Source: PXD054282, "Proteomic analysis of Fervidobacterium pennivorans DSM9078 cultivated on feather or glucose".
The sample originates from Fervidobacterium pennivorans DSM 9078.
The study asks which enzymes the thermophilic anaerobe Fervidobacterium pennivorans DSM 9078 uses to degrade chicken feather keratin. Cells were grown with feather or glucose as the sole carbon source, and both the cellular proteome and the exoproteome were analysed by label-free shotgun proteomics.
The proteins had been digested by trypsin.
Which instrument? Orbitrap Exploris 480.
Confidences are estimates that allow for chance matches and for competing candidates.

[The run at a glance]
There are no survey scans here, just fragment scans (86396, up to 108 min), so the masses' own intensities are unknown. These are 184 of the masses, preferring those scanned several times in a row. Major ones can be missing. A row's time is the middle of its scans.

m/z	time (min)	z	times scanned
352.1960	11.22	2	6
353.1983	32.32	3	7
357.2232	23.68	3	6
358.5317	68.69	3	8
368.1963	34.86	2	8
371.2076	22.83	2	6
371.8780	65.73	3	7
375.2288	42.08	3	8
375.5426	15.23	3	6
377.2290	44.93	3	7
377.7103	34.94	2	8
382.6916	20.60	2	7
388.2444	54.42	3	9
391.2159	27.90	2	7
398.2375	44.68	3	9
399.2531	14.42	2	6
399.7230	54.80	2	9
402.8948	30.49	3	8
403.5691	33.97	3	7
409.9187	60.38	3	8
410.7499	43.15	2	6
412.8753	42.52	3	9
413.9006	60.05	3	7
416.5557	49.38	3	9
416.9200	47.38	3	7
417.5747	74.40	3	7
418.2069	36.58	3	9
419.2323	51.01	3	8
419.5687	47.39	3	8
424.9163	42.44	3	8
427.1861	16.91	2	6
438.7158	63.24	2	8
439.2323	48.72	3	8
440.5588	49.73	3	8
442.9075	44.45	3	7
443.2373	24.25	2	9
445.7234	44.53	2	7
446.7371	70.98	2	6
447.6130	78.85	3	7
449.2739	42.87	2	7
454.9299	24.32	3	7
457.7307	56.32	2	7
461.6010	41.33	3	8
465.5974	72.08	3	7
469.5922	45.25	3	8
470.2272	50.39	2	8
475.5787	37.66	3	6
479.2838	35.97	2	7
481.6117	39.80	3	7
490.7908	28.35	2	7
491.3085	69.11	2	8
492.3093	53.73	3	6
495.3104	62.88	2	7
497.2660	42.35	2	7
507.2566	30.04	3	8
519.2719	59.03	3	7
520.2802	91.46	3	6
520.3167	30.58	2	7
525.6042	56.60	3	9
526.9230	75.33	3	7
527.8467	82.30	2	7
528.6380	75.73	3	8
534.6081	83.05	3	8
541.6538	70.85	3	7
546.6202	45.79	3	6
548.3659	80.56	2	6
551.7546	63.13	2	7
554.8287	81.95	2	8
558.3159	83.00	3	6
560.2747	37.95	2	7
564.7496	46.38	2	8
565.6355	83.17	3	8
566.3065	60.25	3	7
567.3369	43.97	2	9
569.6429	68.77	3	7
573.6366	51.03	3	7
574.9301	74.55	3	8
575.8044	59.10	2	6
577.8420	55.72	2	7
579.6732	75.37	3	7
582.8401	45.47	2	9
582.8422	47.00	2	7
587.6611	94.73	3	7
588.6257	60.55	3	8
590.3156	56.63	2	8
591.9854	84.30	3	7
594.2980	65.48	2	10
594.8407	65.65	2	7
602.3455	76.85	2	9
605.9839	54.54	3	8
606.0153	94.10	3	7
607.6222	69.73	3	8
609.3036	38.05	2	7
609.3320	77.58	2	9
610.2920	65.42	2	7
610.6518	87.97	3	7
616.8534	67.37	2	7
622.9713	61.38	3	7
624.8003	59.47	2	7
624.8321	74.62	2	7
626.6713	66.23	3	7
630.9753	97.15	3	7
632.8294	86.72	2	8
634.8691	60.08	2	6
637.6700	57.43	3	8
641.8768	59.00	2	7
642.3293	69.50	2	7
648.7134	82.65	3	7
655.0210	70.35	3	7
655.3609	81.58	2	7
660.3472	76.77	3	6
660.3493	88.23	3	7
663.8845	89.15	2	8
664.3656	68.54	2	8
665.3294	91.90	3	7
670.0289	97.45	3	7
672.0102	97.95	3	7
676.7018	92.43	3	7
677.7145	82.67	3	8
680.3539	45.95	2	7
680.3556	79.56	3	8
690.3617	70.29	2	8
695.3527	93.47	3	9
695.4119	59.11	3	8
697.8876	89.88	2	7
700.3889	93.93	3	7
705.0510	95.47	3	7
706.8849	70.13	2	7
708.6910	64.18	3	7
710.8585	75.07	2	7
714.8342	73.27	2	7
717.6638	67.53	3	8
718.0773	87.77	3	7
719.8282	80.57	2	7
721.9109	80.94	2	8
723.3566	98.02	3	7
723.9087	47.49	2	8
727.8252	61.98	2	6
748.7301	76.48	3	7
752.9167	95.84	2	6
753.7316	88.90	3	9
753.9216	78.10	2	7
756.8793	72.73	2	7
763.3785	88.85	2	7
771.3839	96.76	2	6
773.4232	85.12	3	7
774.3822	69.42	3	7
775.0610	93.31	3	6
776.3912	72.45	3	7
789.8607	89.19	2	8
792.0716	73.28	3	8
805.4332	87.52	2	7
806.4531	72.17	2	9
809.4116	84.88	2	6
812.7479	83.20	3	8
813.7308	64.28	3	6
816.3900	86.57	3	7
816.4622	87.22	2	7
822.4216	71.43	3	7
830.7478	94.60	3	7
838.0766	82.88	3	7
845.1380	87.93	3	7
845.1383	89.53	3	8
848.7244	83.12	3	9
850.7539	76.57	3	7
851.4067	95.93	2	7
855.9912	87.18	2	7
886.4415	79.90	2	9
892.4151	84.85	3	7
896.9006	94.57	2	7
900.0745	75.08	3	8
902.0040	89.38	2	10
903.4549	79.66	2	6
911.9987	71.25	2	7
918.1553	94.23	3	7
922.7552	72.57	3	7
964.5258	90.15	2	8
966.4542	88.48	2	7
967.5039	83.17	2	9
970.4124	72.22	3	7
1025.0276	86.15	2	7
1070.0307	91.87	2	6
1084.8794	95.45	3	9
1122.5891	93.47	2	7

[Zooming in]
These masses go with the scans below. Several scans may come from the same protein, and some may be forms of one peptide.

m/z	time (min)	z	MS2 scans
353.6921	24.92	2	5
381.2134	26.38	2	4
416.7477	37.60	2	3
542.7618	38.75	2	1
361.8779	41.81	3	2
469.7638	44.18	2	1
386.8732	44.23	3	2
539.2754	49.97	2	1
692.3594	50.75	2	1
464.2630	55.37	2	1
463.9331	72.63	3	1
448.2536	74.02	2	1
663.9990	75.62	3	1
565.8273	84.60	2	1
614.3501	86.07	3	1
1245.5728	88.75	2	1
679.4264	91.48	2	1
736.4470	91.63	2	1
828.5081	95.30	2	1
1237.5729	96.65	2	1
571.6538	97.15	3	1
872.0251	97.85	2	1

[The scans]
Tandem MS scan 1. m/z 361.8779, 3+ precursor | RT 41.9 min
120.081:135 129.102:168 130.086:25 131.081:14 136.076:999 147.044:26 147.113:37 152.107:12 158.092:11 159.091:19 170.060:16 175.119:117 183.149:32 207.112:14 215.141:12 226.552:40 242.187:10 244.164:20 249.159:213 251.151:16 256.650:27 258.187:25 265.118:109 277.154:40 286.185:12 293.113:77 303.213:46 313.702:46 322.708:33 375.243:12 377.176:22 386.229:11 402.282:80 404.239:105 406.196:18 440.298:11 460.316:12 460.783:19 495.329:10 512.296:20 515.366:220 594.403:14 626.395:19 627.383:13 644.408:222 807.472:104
Possible identities:
- YIYELVKR (0.99)
Source protein: AAA-ATPase-like domain-containing protein (Ferpe_1723, H9UE36)
Marked peaks:
136.076  Y immonium
158.092  y1-NH3
175.119  y1
249.159  a2
258.187  y4++
265.118  int. YE-CO
277.154  b2
286.185  y2-NH3
293.113  int. YE
303.213  y2
313.702  y5-H2O++
322.708  y5++
402.282  y3
404.239  y6++
406.196  int. IYE
460.783  y7++
515.366  y4
626.395  y5-H2O
627.383  y5-NH3
644.408  y5
807.472  y6

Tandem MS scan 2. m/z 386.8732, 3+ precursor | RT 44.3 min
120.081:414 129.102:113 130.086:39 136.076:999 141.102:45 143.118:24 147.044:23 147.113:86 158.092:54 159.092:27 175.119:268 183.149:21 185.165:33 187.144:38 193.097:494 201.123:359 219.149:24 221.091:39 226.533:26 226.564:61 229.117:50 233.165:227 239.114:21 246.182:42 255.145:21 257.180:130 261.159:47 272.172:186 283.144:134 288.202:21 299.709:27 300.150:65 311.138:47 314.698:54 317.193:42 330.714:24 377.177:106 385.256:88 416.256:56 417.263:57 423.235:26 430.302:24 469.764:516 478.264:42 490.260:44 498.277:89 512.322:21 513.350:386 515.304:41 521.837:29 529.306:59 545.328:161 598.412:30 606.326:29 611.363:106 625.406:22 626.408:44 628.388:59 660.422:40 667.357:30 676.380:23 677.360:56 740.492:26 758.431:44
Possible identities:
- GYYFLSRPR (0.99)
Source protein: AAA-ATPase-like domain-containing protein (Ferpe_1723, H9UE36)
Marked peaks:
120.081  F immonium
136.076  Y immonium
158.092  y1-NH3
175.119  y1
193.097  a2
201.123  int. LS
221.091  b2
233.165  int. FL-CO
255.145  y2-NH3
261.159  int. FL
272.172  y2
283.144  int. YF-CO
311.138  int. YF
314.698  y5++
469.764  y7++
498.277  y4-NH3
515.304  y4
611.363  y5-NH3
628.388  y5
758.431  y6-NH3

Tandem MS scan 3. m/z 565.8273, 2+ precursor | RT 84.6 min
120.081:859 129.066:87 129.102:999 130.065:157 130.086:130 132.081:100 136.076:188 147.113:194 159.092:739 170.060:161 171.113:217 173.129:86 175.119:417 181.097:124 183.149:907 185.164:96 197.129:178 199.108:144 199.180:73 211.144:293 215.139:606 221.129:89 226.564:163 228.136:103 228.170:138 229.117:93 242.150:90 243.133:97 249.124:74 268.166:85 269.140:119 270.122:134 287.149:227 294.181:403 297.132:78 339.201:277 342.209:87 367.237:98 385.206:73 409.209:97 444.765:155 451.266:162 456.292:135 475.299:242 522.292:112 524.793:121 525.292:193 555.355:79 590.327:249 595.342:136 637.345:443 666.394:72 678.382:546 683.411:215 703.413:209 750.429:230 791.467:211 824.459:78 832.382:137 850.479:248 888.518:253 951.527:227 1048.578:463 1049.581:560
Possible identities:
- ELPIGVIDFK (0.98)
Source protein: AAA-ATPase-like domain-containing protein (Ferpe_1723, H9UE36)
Marked peaks:
120.081  F immonium
129.102  y1-H2O
130.086  y1-NH3
147.113  y1
215.139  a2
243.133  b2
268.166  int. PIG
294.181  y2
385.206  int. GVID
409.209  y3
444.765  y8++
522.292  y4
595.342  int. PIGVID
678.382  y6
791.467  y7
888.518  y8
Probable second peptide in the scan: LTKDGGMEIIWYLR (3+, m/z 565.64): y1 175.119, y3 451.266, y4 637.345, y5 750.429, b8 832.382

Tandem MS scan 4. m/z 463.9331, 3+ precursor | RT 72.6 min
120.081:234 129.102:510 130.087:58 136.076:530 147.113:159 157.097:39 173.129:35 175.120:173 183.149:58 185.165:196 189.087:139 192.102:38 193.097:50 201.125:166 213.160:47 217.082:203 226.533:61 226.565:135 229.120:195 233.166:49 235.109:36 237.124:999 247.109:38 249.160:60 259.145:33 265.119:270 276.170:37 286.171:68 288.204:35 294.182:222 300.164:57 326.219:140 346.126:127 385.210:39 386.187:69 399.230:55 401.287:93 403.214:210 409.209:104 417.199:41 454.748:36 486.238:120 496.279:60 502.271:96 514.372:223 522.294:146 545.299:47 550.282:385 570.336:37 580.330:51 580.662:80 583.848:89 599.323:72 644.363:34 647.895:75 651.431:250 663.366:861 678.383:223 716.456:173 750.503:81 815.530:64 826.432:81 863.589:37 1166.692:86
Relative to scan 3, the neutral mass is about 259.14 Da heavier. Shared peaks include that scan's y1, y2, y3, y4 and y6. Moved by the same mass: scan 3's b2 to 502.271 (b4 here).
Possible identities:
- MKELPIGVIDFK (0.99)
Source protein: AAA-ATPase-like domain-containing protein (Ferpe_1723, H9UE36)
Marked peaks:
120.081  F immonium
129.102  y1-H2O
130.087  y1-NH3
147.113  y1
276.170  y2-H2O
294.182  y2
300.164  b5++
409.209  y3
502.271  b4
522.294  y4
599.323  b5
678.383  y6

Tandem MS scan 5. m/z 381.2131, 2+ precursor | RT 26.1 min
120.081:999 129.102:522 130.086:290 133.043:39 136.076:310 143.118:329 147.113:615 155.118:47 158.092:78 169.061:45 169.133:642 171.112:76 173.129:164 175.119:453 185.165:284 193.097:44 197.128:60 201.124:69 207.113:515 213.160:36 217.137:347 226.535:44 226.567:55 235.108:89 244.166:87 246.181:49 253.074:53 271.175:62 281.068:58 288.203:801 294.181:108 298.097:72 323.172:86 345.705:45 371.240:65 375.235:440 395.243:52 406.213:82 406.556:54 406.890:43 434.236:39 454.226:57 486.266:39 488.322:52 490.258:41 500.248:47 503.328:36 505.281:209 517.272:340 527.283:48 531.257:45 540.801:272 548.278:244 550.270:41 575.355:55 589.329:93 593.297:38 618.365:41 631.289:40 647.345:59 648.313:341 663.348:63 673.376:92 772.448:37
Possible identities:
- EGSISLR (0.85)
Source protein: Uncharacterized protein (Ferpe_1213, H9UCQ8)
Marked peaks:
158.092  y1-NH3
169.061  b2-H2O
175.119  y1
271.175  y2-NH3
288.203  y2
375.235  y3
488.322  y4
575.355  y5

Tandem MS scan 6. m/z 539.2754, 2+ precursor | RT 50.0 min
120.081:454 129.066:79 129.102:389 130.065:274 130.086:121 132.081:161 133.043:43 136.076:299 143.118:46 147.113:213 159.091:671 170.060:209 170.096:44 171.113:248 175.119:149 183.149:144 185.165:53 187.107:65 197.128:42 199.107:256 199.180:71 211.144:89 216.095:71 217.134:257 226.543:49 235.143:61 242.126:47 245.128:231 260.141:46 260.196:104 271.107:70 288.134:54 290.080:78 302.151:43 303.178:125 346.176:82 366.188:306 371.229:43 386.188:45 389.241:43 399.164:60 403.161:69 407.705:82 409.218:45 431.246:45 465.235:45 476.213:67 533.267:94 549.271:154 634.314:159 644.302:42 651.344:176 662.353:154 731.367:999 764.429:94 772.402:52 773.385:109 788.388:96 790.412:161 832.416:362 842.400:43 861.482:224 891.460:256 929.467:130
Possible identities:
- WTQLC[Carbamidomethyl]ELK (0.99)
Source protein: Uncharacterized protein (Ferpe_1213, H9UCQ8)
Marked peaks:
129.102  y1-H2O
130.086  y1-NH3
133.043  C(cam) immonium
147.113  y1
159.091  W immonium
260.141  a2
260.196  y2
288.134  b2
371.229  y3-H2O
389.241  y3
399.164  b3-NH3
403.161  int. LC[Carbamidomethyl]E
549.271  y4
662.353  y5
772.402  y6-H2O
773.385  y6-NH3
790.412  y6
891.460  y7

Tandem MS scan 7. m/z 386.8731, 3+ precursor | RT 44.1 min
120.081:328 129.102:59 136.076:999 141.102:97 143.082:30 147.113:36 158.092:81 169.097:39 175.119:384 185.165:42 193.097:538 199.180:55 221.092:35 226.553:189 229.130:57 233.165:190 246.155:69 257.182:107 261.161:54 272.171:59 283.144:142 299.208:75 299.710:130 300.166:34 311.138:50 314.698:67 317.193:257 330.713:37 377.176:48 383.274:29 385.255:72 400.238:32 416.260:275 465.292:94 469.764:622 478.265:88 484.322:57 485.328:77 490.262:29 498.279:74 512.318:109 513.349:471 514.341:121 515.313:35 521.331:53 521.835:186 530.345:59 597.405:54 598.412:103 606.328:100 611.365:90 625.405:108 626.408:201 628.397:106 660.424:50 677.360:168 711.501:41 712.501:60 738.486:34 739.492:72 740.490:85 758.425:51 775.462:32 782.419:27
The same precursor as scan 2 and at about the same time. Recurring here: scan 2's b2, y1, y2, y4, y5, y5++ and y7++.
Possible identities:
- GYYFLSRPR (0.99)
Source protein: AAA-ATPase-like domain-containing protein (Ferpe_1723, H9UE36)
Marked peaks:
120.081  F immonium
136.076  Y immonium
158.092  y1-NH3
175.119  y1
193.097  a2
221.092  b2
233.165  int. FL-CO
261.161  int. FL
272.171  y2
283.144  int. YF-CO
311.138  int. YF
314.698  y5++
469.764  y7++
498.279  y4-NH3
515.313  y4
611.365  y5-NH3
628.397  y5
758.425  y6-NH3
775.462  y6

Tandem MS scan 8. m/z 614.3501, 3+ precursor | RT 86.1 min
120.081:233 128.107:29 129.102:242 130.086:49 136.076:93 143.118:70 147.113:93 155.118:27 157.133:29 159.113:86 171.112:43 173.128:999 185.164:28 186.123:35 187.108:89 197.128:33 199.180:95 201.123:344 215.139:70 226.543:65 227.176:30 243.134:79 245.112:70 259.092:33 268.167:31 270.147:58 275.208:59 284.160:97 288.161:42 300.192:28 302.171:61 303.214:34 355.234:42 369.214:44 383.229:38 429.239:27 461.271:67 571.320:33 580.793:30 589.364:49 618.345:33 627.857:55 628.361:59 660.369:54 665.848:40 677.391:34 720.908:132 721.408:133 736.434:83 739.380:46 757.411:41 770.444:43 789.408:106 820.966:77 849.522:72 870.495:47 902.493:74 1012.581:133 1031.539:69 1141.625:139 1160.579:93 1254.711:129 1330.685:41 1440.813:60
Possible identities:
- SLTVSVLEYLFKGEKK (0.99)
Source protein: AAA-ATPase-like domain-containing protein (Ferpe_1723, H9UE36)
Marked peaks:
120.081  F immonium
129.102  y1-H2O
130.086  y1-NH3
136.076  Y immonium
147.113  y1
159.113  int. VS-CO
173.128  a2
186.123  int. KG
187.108  int. VS
197.128  int. LT-H2O
201.123  b2
215.139  int. LT
243.134  int. LE
275.208  y2
284.160  b3-H2O
300.192  int. SVL
302.171  b3
383.229  b4-H2O
461.271  y4
571.320  y9++
589.364  y5
627.857  y10++
628.361  y10++ isotope
677.391  y11++
720.908  y12++
721.408  y12++ isotope
736.434  y6
770.444  y13++
820.966  y14++
849.522  y7
1012.581  y8
1141.625  y9
1254.711  y10
1440.813  y12

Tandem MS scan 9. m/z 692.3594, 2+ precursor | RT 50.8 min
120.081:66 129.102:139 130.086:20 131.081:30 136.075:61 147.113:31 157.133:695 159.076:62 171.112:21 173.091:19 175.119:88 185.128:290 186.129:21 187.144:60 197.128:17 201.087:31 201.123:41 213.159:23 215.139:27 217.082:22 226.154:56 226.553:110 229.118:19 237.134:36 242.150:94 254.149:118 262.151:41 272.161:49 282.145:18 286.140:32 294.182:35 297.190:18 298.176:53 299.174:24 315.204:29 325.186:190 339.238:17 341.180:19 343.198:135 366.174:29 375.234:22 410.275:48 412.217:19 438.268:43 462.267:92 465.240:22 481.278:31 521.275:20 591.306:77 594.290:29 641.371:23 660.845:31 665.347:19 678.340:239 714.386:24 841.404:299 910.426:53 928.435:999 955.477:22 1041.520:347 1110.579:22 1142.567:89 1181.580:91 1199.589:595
Possible identities:
- AIGTISYSESISR (0.99)
Source protein: Uncharacterized protein (Ferpe_1213, H9UCQ8)
Marked peaks:
131.081  int. GT-CO
136.075  Y immonium
157.133  a2
159.076  int. GT
171.112  int. IG
175.119  y1
185.128  b2
186.129  b2 isotope
187.144  int. TI-CO
197.128  int. TI-H2O
201.123  int. IS
215.139  int. TI
217.082  int. SE
242.150  b3
254.149  int. IGT-H2O
262.151  y2
272.161  int. IGT
315.204  a4
325.186  b4-H2O
343.198  b4
375.234  y3
438.268  b5-H2O
462.267  y4
591.306  y5
678.340  y6
841.404  y7
910.426  y8-H2O
928.435  y8
1041.520  y9
1142.567  y10
1181.580  y11-H2O
1199.589  y11

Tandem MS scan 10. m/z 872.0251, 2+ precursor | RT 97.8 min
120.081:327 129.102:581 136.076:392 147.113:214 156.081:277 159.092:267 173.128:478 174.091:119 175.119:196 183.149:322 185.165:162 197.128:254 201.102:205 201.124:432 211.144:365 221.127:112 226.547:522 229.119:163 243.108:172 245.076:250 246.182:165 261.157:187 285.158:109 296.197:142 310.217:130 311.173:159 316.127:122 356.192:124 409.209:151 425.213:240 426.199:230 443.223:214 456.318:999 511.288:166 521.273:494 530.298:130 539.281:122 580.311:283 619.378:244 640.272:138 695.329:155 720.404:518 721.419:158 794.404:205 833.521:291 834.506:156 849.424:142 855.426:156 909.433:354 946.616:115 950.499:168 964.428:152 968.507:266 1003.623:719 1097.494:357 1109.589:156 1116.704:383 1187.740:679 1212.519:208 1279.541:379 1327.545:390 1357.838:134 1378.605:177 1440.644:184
Possible identities:
- SIANGIALGIITYPIVK (0.99)
Source protein: Permease (Ferpe_0594, H9UB31)
Marked peaks:
129.102  y1-H2O
136.076  Y immonium
147.113  y1
173.128  a2
201.124  b2
243.108  int. ANG
246.182  y2
285.158  int. NGI
356.192  int. IANG
425.213  b5-H2O
426.199  b5-NH3
443.223  b5
456.318  y4
539.281  b6-NH3
619.378  y5
833.521  y7
1003.623  y9
1116.704  y10
1187.740  y11
1357.838  y13

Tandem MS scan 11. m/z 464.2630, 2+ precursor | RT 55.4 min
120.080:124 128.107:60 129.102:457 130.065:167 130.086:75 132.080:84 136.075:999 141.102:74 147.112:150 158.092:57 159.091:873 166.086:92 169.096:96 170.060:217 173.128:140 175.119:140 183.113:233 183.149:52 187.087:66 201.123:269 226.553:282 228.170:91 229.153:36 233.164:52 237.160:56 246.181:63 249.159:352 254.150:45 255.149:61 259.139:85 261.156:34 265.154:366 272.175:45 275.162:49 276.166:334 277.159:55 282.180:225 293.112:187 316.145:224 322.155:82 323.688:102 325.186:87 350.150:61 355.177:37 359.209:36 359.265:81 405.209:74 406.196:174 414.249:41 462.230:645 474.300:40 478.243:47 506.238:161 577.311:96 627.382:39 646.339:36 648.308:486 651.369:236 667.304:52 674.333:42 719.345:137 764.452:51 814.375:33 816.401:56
Compared with scan 1, this peptide measures about 156.10 Da lighter. Moved by the same mass: scan 1's y2 to 147.112 (y1 here), y3 to 246.181 (y2 here), y4 to 359.265 (y3 here), y6 to 651.369 (y5 here).
Possible identities:
- YIYELVK (0.99)
Source protein: AAA-ATPase-like domain-containing protein (Ferpe_1723, H9UE36)
Marked peaks:
129.102  y1-H2O
130.086  y1-NH3
136.075  Y immonium
147.112  y1
229.153  y2-NH3
246.181  y2
249.159  a2
359.265  y3
406.196  int. IYE
651.369  y5
764.452  y6
Probable second peptide in the scan: VKWYPAWGETR (3+, m/z 464.91): y1 175.119, b2 228.170, y2 276.166, y3 405.209, b3 414.249, y4 462.230, b4 577.311, y5 648.308, y6 719.345, y7 816.401

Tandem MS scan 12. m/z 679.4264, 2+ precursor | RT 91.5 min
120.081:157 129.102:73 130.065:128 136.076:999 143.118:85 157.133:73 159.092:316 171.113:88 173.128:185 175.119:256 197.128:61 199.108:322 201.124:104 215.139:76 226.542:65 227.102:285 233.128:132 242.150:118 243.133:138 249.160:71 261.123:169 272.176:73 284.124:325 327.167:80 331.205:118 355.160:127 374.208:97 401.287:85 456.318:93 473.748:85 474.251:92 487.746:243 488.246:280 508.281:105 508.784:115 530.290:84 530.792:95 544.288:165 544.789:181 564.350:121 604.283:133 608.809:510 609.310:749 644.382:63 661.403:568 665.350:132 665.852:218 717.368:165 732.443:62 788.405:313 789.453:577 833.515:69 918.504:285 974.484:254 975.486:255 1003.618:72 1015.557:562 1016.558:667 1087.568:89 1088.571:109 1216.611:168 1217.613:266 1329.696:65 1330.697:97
Possible identities:
- GIALGIITYPIVK (0.50)
Source protein: Permease (Ferpe_0594, H9UB31), if the peptide is right
Marked peaks:
129.102  y1-H2O
136.076  Y immonium
143.118  a2
171.113  b2
242.150  b3
456.318  y4
833.515  y7
1003.618  y9

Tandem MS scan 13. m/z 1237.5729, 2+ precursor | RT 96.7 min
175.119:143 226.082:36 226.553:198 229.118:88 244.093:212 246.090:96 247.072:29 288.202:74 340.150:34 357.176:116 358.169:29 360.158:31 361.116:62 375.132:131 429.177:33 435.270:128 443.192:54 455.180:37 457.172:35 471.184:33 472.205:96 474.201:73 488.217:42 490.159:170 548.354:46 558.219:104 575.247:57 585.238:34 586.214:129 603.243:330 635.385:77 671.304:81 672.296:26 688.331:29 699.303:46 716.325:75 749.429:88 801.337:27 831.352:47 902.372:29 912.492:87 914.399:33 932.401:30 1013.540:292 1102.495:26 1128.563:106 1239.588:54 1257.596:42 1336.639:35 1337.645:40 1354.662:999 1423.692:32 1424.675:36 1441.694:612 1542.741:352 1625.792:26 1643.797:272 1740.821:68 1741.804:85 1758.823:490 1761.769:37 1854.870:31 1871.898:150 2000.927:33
Possible identities:
- LDMNEIDTTSPEDTYNSLFLR (0.99)
Source protein: AAA-ATPase-like domain-containing protein (Ferpe_1723, H9UE36)
Marked peaks:
175.119  y1
226.082  int. NE-H2O
229.118  b2
244.093  int. NE
246.090  int. MN
247.072  int. DM
288.202  y2
357.176  int. NEI
360.158  b3
361.116  int. DMN
375.132  int. MNE
435.270  y3
457.172  b4-NH3
472.205  int. NEID
474.201  b4
488.217  int. MNEI
490.159  int. DMNE
548.354  y4
575.247  a5
585.238  b5-H2O
586.214  b5-NH3
603.243  b5
635.385  y5
688.331  a6
699.303  b6-NH3
716.325  b6
749.429  y6
831.352  b7
912.492  y7
914.399  b8-H2O
932.401  b8
1013.540  y8
1128.563  y9
1239.588  y10-H2O
1336.639  y11-H2O
1337.645  y11-NH3
1354.662  y11
1423.692  y12-H2O
1424.675  y12-NH3
1441.694  y12
1542.741  y13
1643.797  y14
1758.823  y15
1854.870  y16-NH3
1871.898  y16
2000.927  y17

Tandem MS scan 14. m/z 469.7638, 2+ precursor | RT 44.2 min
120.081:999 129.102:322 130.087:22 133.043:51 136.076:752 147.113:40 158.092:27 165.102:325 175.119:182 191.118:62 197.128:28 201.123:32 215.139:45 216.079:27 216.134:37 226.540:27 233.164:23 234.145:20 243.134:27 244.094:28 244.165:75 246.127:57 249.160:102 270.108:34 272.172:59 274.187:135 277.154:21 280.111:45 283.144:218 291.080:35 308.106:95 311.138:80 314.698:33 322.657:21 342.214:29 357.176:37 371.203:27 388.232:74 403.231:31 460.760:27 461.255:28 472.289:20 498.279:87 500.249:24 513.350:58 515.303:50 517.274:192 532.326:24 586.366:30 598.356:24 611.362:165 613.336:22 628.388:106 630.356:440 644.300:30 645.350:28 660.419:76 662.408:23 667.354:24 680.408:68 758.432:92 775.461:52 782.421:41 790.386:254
Against scan 7, the neutral mass is about 220.08 Da lighter. The peaks in common include that scan's y1, y2, y4, y5, y5++ and y6.
Possible identities:
- YFLSRPR (0.99)
Source protein: AAA-ATPase-like domain-containing protein (Ferpe_1723, H9UE36)
Marked peaks:
120.081  F immonium
136.076  Y immonium
158.092  y1-NH3
175.119  y1
201.123  int. LS
272.172  y2
283.144  a2
311.138  b2
314.698  y5++
388.232  y6++
460.760  parent-H2O++
461.255  parent-NH3++
498.279  y4-NH3
515.303  y4
611.362  y5-NH3
628.388  y5
667.354  b5
758.432  y6-NH3
775.461  y6

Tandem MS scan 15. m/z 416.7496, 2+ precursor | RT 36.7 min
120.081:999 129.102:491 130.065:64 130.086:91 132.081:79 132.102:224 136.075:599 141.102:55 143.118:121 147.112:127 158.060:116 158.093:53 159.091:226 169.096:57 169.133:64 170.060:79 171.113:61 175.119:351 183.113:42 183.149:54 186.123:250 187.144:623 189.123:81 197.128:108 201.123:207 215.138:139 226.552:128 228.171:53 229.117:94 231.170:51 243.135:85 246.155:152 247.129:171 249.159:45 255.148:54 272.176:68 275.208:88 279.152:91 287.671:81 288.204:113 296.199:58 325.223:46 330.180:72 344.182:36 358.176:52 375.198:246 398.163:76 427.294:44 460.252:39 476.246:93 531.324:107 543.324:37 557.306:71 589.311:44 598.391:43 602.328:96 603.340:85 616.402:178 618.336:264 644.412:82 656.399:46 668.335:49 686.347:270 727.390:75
Possible identities:
- YNKPVVL (0.25)
Source protein: AAA-ATPase-like domain-containing protein (Ferpe_1723, H9UE36), if the peptide is right
Marked peaks:
132.102  y1
136.075  Y immonium
231.170  y2
427.294  y4
602.328  b5

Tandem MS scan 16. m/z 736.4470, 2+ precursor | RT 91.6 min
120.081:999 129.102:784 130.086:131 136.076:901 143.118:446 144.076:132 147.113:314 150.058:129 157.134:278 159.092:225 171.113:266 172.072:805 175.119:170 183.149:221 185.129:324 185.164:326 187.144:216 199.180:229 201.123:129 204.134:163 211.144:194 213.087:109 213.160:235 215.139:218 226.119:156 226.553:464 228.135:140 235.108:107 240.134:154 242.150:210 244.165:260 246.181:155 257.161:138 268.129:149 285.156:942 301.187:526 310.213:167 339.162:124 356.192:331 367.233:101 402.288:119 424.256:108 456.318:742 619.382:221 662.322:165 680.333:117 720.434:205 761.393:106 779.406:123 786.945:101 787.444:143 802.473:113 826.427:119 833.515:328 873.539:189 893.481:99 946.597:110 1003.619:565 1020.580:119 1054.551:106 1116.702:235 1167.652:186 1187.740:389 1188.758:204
Against scan 10, the neutral mass is about 271.16 Da lighter. Shared peaks include that scan's y1, y2, y4, y5, y7, y9, y10 and y11. Shifted by that mass: that scan's b5 to 172.072 (b2 here).
Possible identities:
- NGIALGIITYPIVK (0.99)
Source protein: Permease (Ferpe_0594, H9UB31)
Marked peaks:
129.102  y1-H2O
130.086  y1-NH3
136.076  Y immonium
143.118  int. GI-CO
144.076  a2
147.113  y1
157.134  int. IA-CO
171.113  int. GI
172.072  b2
183.149  int. PI-CO
185.129  int. IA
185.164  int. IV-CO
187.144  int. IT-CO
211.144  int. PI
213.160  int. IV
215.139  int. IT
242.150  int. GIA
246.181  y2
257.161  a3
268.129  b3-NH3
285.156  b3
310.213  int. PIV
356.192  b4
456.318  y4
619.382  y5
720.434  y6
833.515  y7
946.597  y8
1003.619  y9
1116.702  y10
1187.740  y11

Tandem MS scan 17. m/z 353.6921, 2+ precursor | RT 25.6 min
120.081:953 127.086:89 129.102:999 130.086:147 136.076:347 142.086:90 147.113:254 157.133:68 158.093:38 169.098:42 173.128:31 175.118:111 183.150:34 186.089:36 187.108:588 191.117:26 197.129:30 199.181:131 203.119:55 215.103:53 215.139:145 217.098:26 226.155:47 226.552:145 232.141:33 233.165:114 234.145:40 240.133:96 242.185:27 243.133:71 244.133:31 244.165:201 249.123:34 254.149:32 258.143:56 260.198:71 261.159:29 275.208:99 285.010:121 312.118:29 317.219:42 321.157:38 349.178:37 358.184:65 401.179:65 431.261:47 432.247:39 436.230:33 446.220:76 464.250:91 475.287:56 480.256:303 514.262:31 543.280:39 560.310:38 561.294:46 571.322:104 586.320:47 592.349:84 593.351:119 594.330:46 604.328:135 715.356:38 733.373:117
Possible identities: unidentified

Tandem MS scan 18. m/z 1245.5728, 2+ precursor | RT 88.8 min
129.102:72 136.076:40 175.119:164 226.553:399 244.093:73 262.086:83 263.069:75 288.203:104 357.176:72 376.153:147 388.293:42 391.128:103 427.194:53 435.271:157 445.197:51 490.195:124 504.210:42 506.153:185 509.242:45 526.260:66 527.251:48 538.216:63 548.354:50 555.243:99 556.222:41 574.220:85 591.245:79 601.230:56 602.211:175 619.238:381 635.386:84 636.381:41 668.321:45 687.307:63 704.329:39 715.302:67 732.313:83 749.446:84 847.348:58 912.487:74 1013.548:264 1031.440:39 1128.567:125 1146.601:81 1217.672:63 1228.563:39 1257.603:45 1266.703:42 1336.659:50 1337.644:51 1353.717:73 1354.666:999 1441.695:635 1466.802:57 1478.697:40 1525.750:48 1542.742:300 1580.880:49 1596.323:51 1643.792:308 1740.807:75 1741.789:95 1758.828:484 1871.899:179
Compared with scan 13, this peptide measures about 16.00 Da heavier. The peaks in common include that scan's y8, y9, y11, y12, y13, y14, y15 and y16. Shifted by that mass: that scan's b3 to 376.153, b4 to 490.195, b5 to 619.238, b7 to 847.348.
Possible identities:
- LDM[Oxidation]NEIDTTSPEDTYNSLFLR (0.99)
Source protein: AAA-ATPase-like domain-containing protein (Ferpe_1723, H9UE36)
Marked peaks:
136.076  Y immonium
175.119  y1
244.093  int. NE
262.086  int. M[Oxidation]N
263.069  int. DM[Oxidation]
288.203  y2
357.176  int. NEI
376.153  b3
391.128  int. M[Oxidation]NE
435.271  y3
490.195  b4
504.210  int. M[Oxidation]NEI
506.153  int. DM[Oxidation]NE
548.354  y4
555.243  b5-CH4SO
591.245  a5
601.230  b5-H2O
602.211  b5-NH3
619.238  b5
635.386  y5
668.321  b6-CH4SO
715.302  b6-NH3
847.348  b7
912.487  y7
1013.548  y8
1031.440  b9-H2O
1128.567  y9
1257.603  y10
1336.659  y11-H2O
1337.644  y11-NH3
1354.666  y11
1441.695  y12
1542.742  y13
1643.792  y14
1740.807  y15-H2O
1741.789  y15-NH3
1758.828  y15
1871.899  y16

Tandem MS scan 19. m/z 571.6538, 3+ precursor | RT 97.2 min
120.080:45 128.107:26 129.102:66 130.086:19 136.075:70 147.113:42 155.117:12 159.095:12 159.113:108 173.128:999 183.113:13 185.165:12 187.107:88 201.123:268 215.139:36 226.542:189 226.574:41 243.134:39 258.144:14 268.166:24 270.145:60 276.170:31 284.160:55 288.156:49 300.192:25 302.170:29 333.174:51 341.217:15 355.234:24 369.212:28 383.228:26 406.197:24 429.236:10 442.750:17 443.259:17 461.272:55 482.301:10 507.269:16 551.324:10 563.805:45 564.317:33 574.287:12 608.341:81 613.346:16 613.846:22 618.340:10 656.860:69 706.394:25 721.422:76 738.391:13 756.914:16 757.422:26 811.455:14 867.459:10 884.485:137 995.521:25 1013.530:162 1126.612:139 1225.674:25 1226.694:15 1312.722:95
Against scan 8, this peptide measures about 128.09 Da lighter. Recurring here: scan 8's b2, b3 and y1. Shifted by that mass: scan 8's y4 to 333.174 (y3 here), y5 to 461.272 (y4 here), y6 to 608.341 (y5 here), y7 to 721.422 (y6 here), y8 to 884.485 (y7 here).
Possible identities:
- SLTVSVLEYLFKGEK (0.99)
Source protein: AAA-ATPase-like domain-containing protein (Ferpe_1723, H9UE36)
Marked peaks:
120.080  F immonium
129.102  y1-H2O
130.086  y1-NH3
136.075  Y immonium
147.113  y1
159.113  int. VS-CO
173.128  a2
183.113  b2-H2O
187.107  int. VS
201.123  b2
215.139  int. LT
243.134  int. LE
258.144  y2-H2O
270.145  int. TVS-H2O
276.170  int. FK
284.160  b3-H2O
288.156  int. TVS
300.192  int. SVL
302.170  b3
333.174  y3
383.228  b4-H2O
406.197  int. LEY
429.236  int. SVLE
442.750  y7++
443.259  y4-H2O
461.272  y4
507.269  y8++
563.805  y9++
608.341  y5
613.346  y10++
613.846  y10++ isotope
656.860  y11++
706.394  y12++
721.422  y6
756.914  y13++
757.422  y13++ isotope
811.455  b8-H2O
867.459  y7-NH3
884.485  y7
995.521  y8-H2O
1013.530  y8
1126.612  y9
1225.674  y10
1312.722  y11

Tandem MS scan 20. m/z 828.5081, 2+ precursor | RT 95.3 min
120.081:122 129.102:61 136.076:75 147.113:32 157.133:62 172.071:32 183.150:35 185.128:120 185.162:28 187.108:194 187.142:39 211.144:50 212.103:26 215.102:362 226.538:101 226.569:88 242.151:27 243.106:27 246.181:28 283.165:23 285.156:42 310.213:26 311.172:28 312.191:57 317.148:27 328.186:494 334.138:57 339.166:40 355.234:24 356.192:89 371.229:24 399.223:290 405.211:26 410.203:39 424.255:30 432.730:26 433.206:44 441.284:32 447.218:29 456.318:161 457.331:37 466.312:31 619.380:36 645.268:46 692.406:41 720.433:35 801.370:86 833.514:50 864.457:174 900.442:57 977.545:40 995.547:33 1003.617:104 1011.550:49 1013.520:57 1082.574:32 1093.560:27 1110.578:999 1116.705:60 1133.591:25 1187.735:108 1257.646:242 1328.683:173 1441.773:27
Relative to scan 10, this peptide measures about 87.03 Da lighter. Recurring here: that scan's y1, y2, y4, y5, y7, y9, y10 and y11. Moved by the same mass: scan 10's b5 to 356.192 (b4 here).
Possible identities:
- IANGIALGIITYPIVK (0.99)
Source protein: Permease (Ferpe_0594, H9UB31)
Marked peaks:
129.102  y1-H2O
136.076  Y immonium
147.113  y1
157.133  a2
185.128  b2
246.181  y2
339.166  b4-NH3
356.192  b4
456.318  y4
619.380  y5
692.406  b8-H2O
720.433  y6
833.514  y7
1003.617  y9
1116.705  y10
1187.735  y11

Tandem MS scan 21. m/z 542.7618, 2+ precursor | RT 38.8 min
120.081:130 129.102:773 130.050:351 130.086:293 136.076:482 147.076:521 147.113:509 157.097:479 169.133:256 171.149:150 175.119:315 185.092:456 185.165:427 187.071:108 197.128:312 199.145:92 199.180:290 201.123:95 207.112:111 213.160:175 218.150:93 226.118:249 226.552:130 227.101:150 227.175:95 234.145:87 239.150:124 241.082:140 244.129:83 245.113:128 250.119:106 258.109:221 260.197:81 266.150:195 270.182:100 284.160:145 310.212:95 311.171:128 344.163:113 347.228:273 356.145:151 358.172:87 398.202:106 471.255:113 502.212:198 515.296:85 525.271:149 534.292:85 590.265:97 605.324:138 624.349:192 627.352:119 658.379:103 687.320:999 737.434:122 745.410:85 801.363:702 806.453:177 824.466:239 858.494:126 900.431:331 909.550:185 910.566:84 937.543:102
Possible identities:
- SPVNPWNDR (0.99)
Source protein: Uncharacterized protein (Ferpe_1213, H9UCQ8)
Marked peaks:
157.097  a2
175.119  y1
185.092  b2
266.150  b3-H2O
284.160  b3
311.171  int. PVN
344.163  y5++
398.202  b4
590.265  y4
687.320  y5
801.363  y6
900.431  y7

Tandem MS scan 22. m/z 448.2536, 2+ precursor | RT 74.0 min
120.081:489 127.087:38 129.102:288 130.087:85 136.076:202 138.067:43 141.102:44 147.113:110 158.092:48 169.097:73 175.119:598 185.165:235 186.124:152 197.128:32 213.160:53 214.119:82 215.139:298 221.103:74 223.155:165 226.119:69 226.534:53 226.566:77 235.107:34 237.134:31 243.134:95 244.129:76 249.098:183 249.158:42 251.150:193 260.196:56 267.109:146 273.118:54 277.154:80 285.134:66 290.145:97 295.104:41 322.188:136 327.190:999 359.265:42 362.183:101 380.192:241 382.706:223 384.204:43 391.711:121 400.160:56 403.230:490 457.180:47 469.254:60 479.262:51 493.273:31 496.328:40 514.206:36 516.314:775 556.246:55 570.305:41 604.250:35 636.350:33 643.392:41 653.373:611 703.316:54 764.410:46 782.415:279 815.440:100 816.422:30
Possible identities:
- LHEIVER (0.95)
Source protein: AAA family ATPase (ENT78_09650, A0A7V4KF02)
Marked peaks:
158.092  y1-NH3
175.119  y1
223.155  a2
251.150  b2
362.183  b3-H2O
380.192  b3
382.706  y6-H2O++
391.711  y6++
403.230  y3
479.262  int. HEIV
493.273  b4
516.314  y4
764.410  y6-H2O
782.415  y6
Probable second peptide in the scan: DFHNFNTFFR (3+, m/z 448.87): y2 322.188, b3 400.160, y3 469.254, b4 514.206, y4 570.305

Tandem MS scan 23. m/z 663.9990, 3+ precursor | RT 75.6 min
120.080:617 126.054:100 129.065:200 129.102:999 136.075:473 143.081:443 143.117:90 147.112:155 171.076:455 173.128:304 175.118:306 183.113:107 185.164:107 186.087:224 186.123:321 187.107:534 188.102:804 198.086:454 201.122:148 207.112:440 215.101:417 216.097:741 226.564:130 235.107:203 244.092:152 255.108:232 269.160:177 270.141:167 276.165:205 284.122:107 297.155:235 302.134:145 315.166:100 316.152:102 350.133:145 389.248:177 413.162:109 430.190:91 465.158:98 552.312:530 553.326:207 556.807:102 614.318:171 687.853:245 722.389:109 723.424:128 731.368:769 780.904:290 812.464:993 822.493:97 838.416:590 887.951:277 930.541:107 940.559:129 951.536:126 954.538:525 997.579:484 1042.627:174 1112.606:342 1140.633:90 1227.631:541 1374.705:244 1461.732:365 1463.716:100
Possible identities:
- NTVDVSFDDGKFIYITR (0.99)
Source protein: Uncharacterized protein (Ferpe_1213, H9UCQ8)
Marked peaks:
120.080  F immonium
136.075  Y immonium
173.128  int. TV-CO
175.118  y1
183.113  int. TV-H2O
186.123  y3-H2O++
187.107  int. VS
188.102  a2
198.086  b2-H2O
201.122  int. TV
207.112  int. SF-CO
215.101  int. VD
216.097  b2
235.107  int. SF
276.165  y2
284.122  int. DVS-H2O
297.155  b3-H2O
302.134  int. DVS
315.166  b3
350.133  int. SFD
389.248  y3
413.162  b4-NH3
430.190  b4
465.158  int. SFDD
552.312  y4
556.807  y9++
614.318  y10++
687.853  y11++
731.368  y12++
780.904  y13++
812.464  y6
838.416  y14++
887.951  y15++
940.559  y7
997.579  y8
1112.606  y9
1227.631  y10
1374.705  y11
1461.732  y12

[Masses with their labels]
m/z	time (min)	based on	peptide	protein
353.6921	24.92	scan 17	unassigned	-
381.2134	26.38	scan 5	EGSISLR	Uncharacterized protein (H9UCQ8)
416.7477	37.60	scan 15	YNKPVVL (only a guess)	AAA-ATPase-like domain-containing protein (H9UE36), if the peptide is right
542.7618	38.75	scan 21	SPVNPWNDR	Uncharacterized protein (H9UCQ8)
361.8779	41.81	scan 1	YIYELVKR	AAA-ATPase-like domain-containing protein (H9UE36)
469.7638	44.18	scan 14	YFLSRPR	AAA-ATPase-like domain-containing protein (H9UE36)
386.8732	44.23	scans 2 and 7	GYYFLSRPR	AAA-ATPase-like domain-containing protein (H9UE36)
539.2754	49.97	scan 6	WTQLC[Carbamidomethyl]ELK	Uncharacterized protein (H9UCQ8)
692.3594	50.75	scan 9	AIGTISYSESISR	Uncharacterized protein (H9UCQ8)
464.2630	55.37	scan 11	YIYELVK	AAA-ATPase-like domain-containing protein (H9UE36)
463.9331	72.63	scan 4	MKELPIGVIDFK	AAA-ATPase-like domain-containing protein (H9UE36)
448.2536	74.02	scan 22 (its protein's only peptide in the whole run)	LHEIVER	AAA family ATPase (A0A7V4KF02) (rests on one peptide)
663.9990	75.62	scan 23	NTVDVSFDDGKFIYITR	Uncharacterized protein (H9UCQ8)
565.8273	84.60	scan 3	ELPIGVIDFK	AAA-ATPase-like domain-containing protein (H9UE36)
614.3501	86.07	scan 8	SLTVSVLEYLFKGEKK	AAA-ATPase-like domain-containing protein (H9UE36)
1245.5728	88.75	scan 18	LDM[Oxidation]NEIDTTSPEDTYNSLFLR	AAA-ATPase-like domain-containing protein (H9UE36)
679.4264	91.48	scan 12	GIALGIITYPIVK (only a guess)	Permease (H9UB31), if the peptide is right
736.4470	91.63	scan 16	NGIALGIITYPIVK	Permease (H9UB31)
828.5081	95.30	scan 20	IANGIALGIITYPIVK	Permease (H9UB31)
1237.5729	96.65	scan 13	LDMNEIDTTSPEDTYNSLFLR	AAA-ATPase-like domain-containing protein (H9UE36)
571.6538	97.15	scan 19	SLTVSVLEYLFKGEK	AAA-ATPase-like domain-containing protein (H9UE36)
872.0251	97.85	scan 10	SIANGIALGIITYPIVK	Permease (H9UB31)

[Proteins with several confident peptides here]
- Scans 1, 2, 3, 4, 7, 8, 11, 13, 14, 18 and 19: 9 peptides of AAA-ATPase-like domain-containing protein (Ferpe_1723, H9UE36). These scans cover residues 1-12, 27-34, 37-45, 50-65 and 86-106 of its 533 residues. Scan 15 may belong here too.
- Scans 5, 6, 9, 21 and 23: 5 peptides of Uncharacterized protein (Ferpe_1213, H9UCQ8). These scans cover residues 104-110, 143-167, 381-389 and 408-420 of its 475 residues.
- Scans 10, 16 and 20: 3 peptides of Permease (Ferpe_0594, H9UB31). These scans cover residues 409-425 of its 454 residues. Scan 12 may belong here too.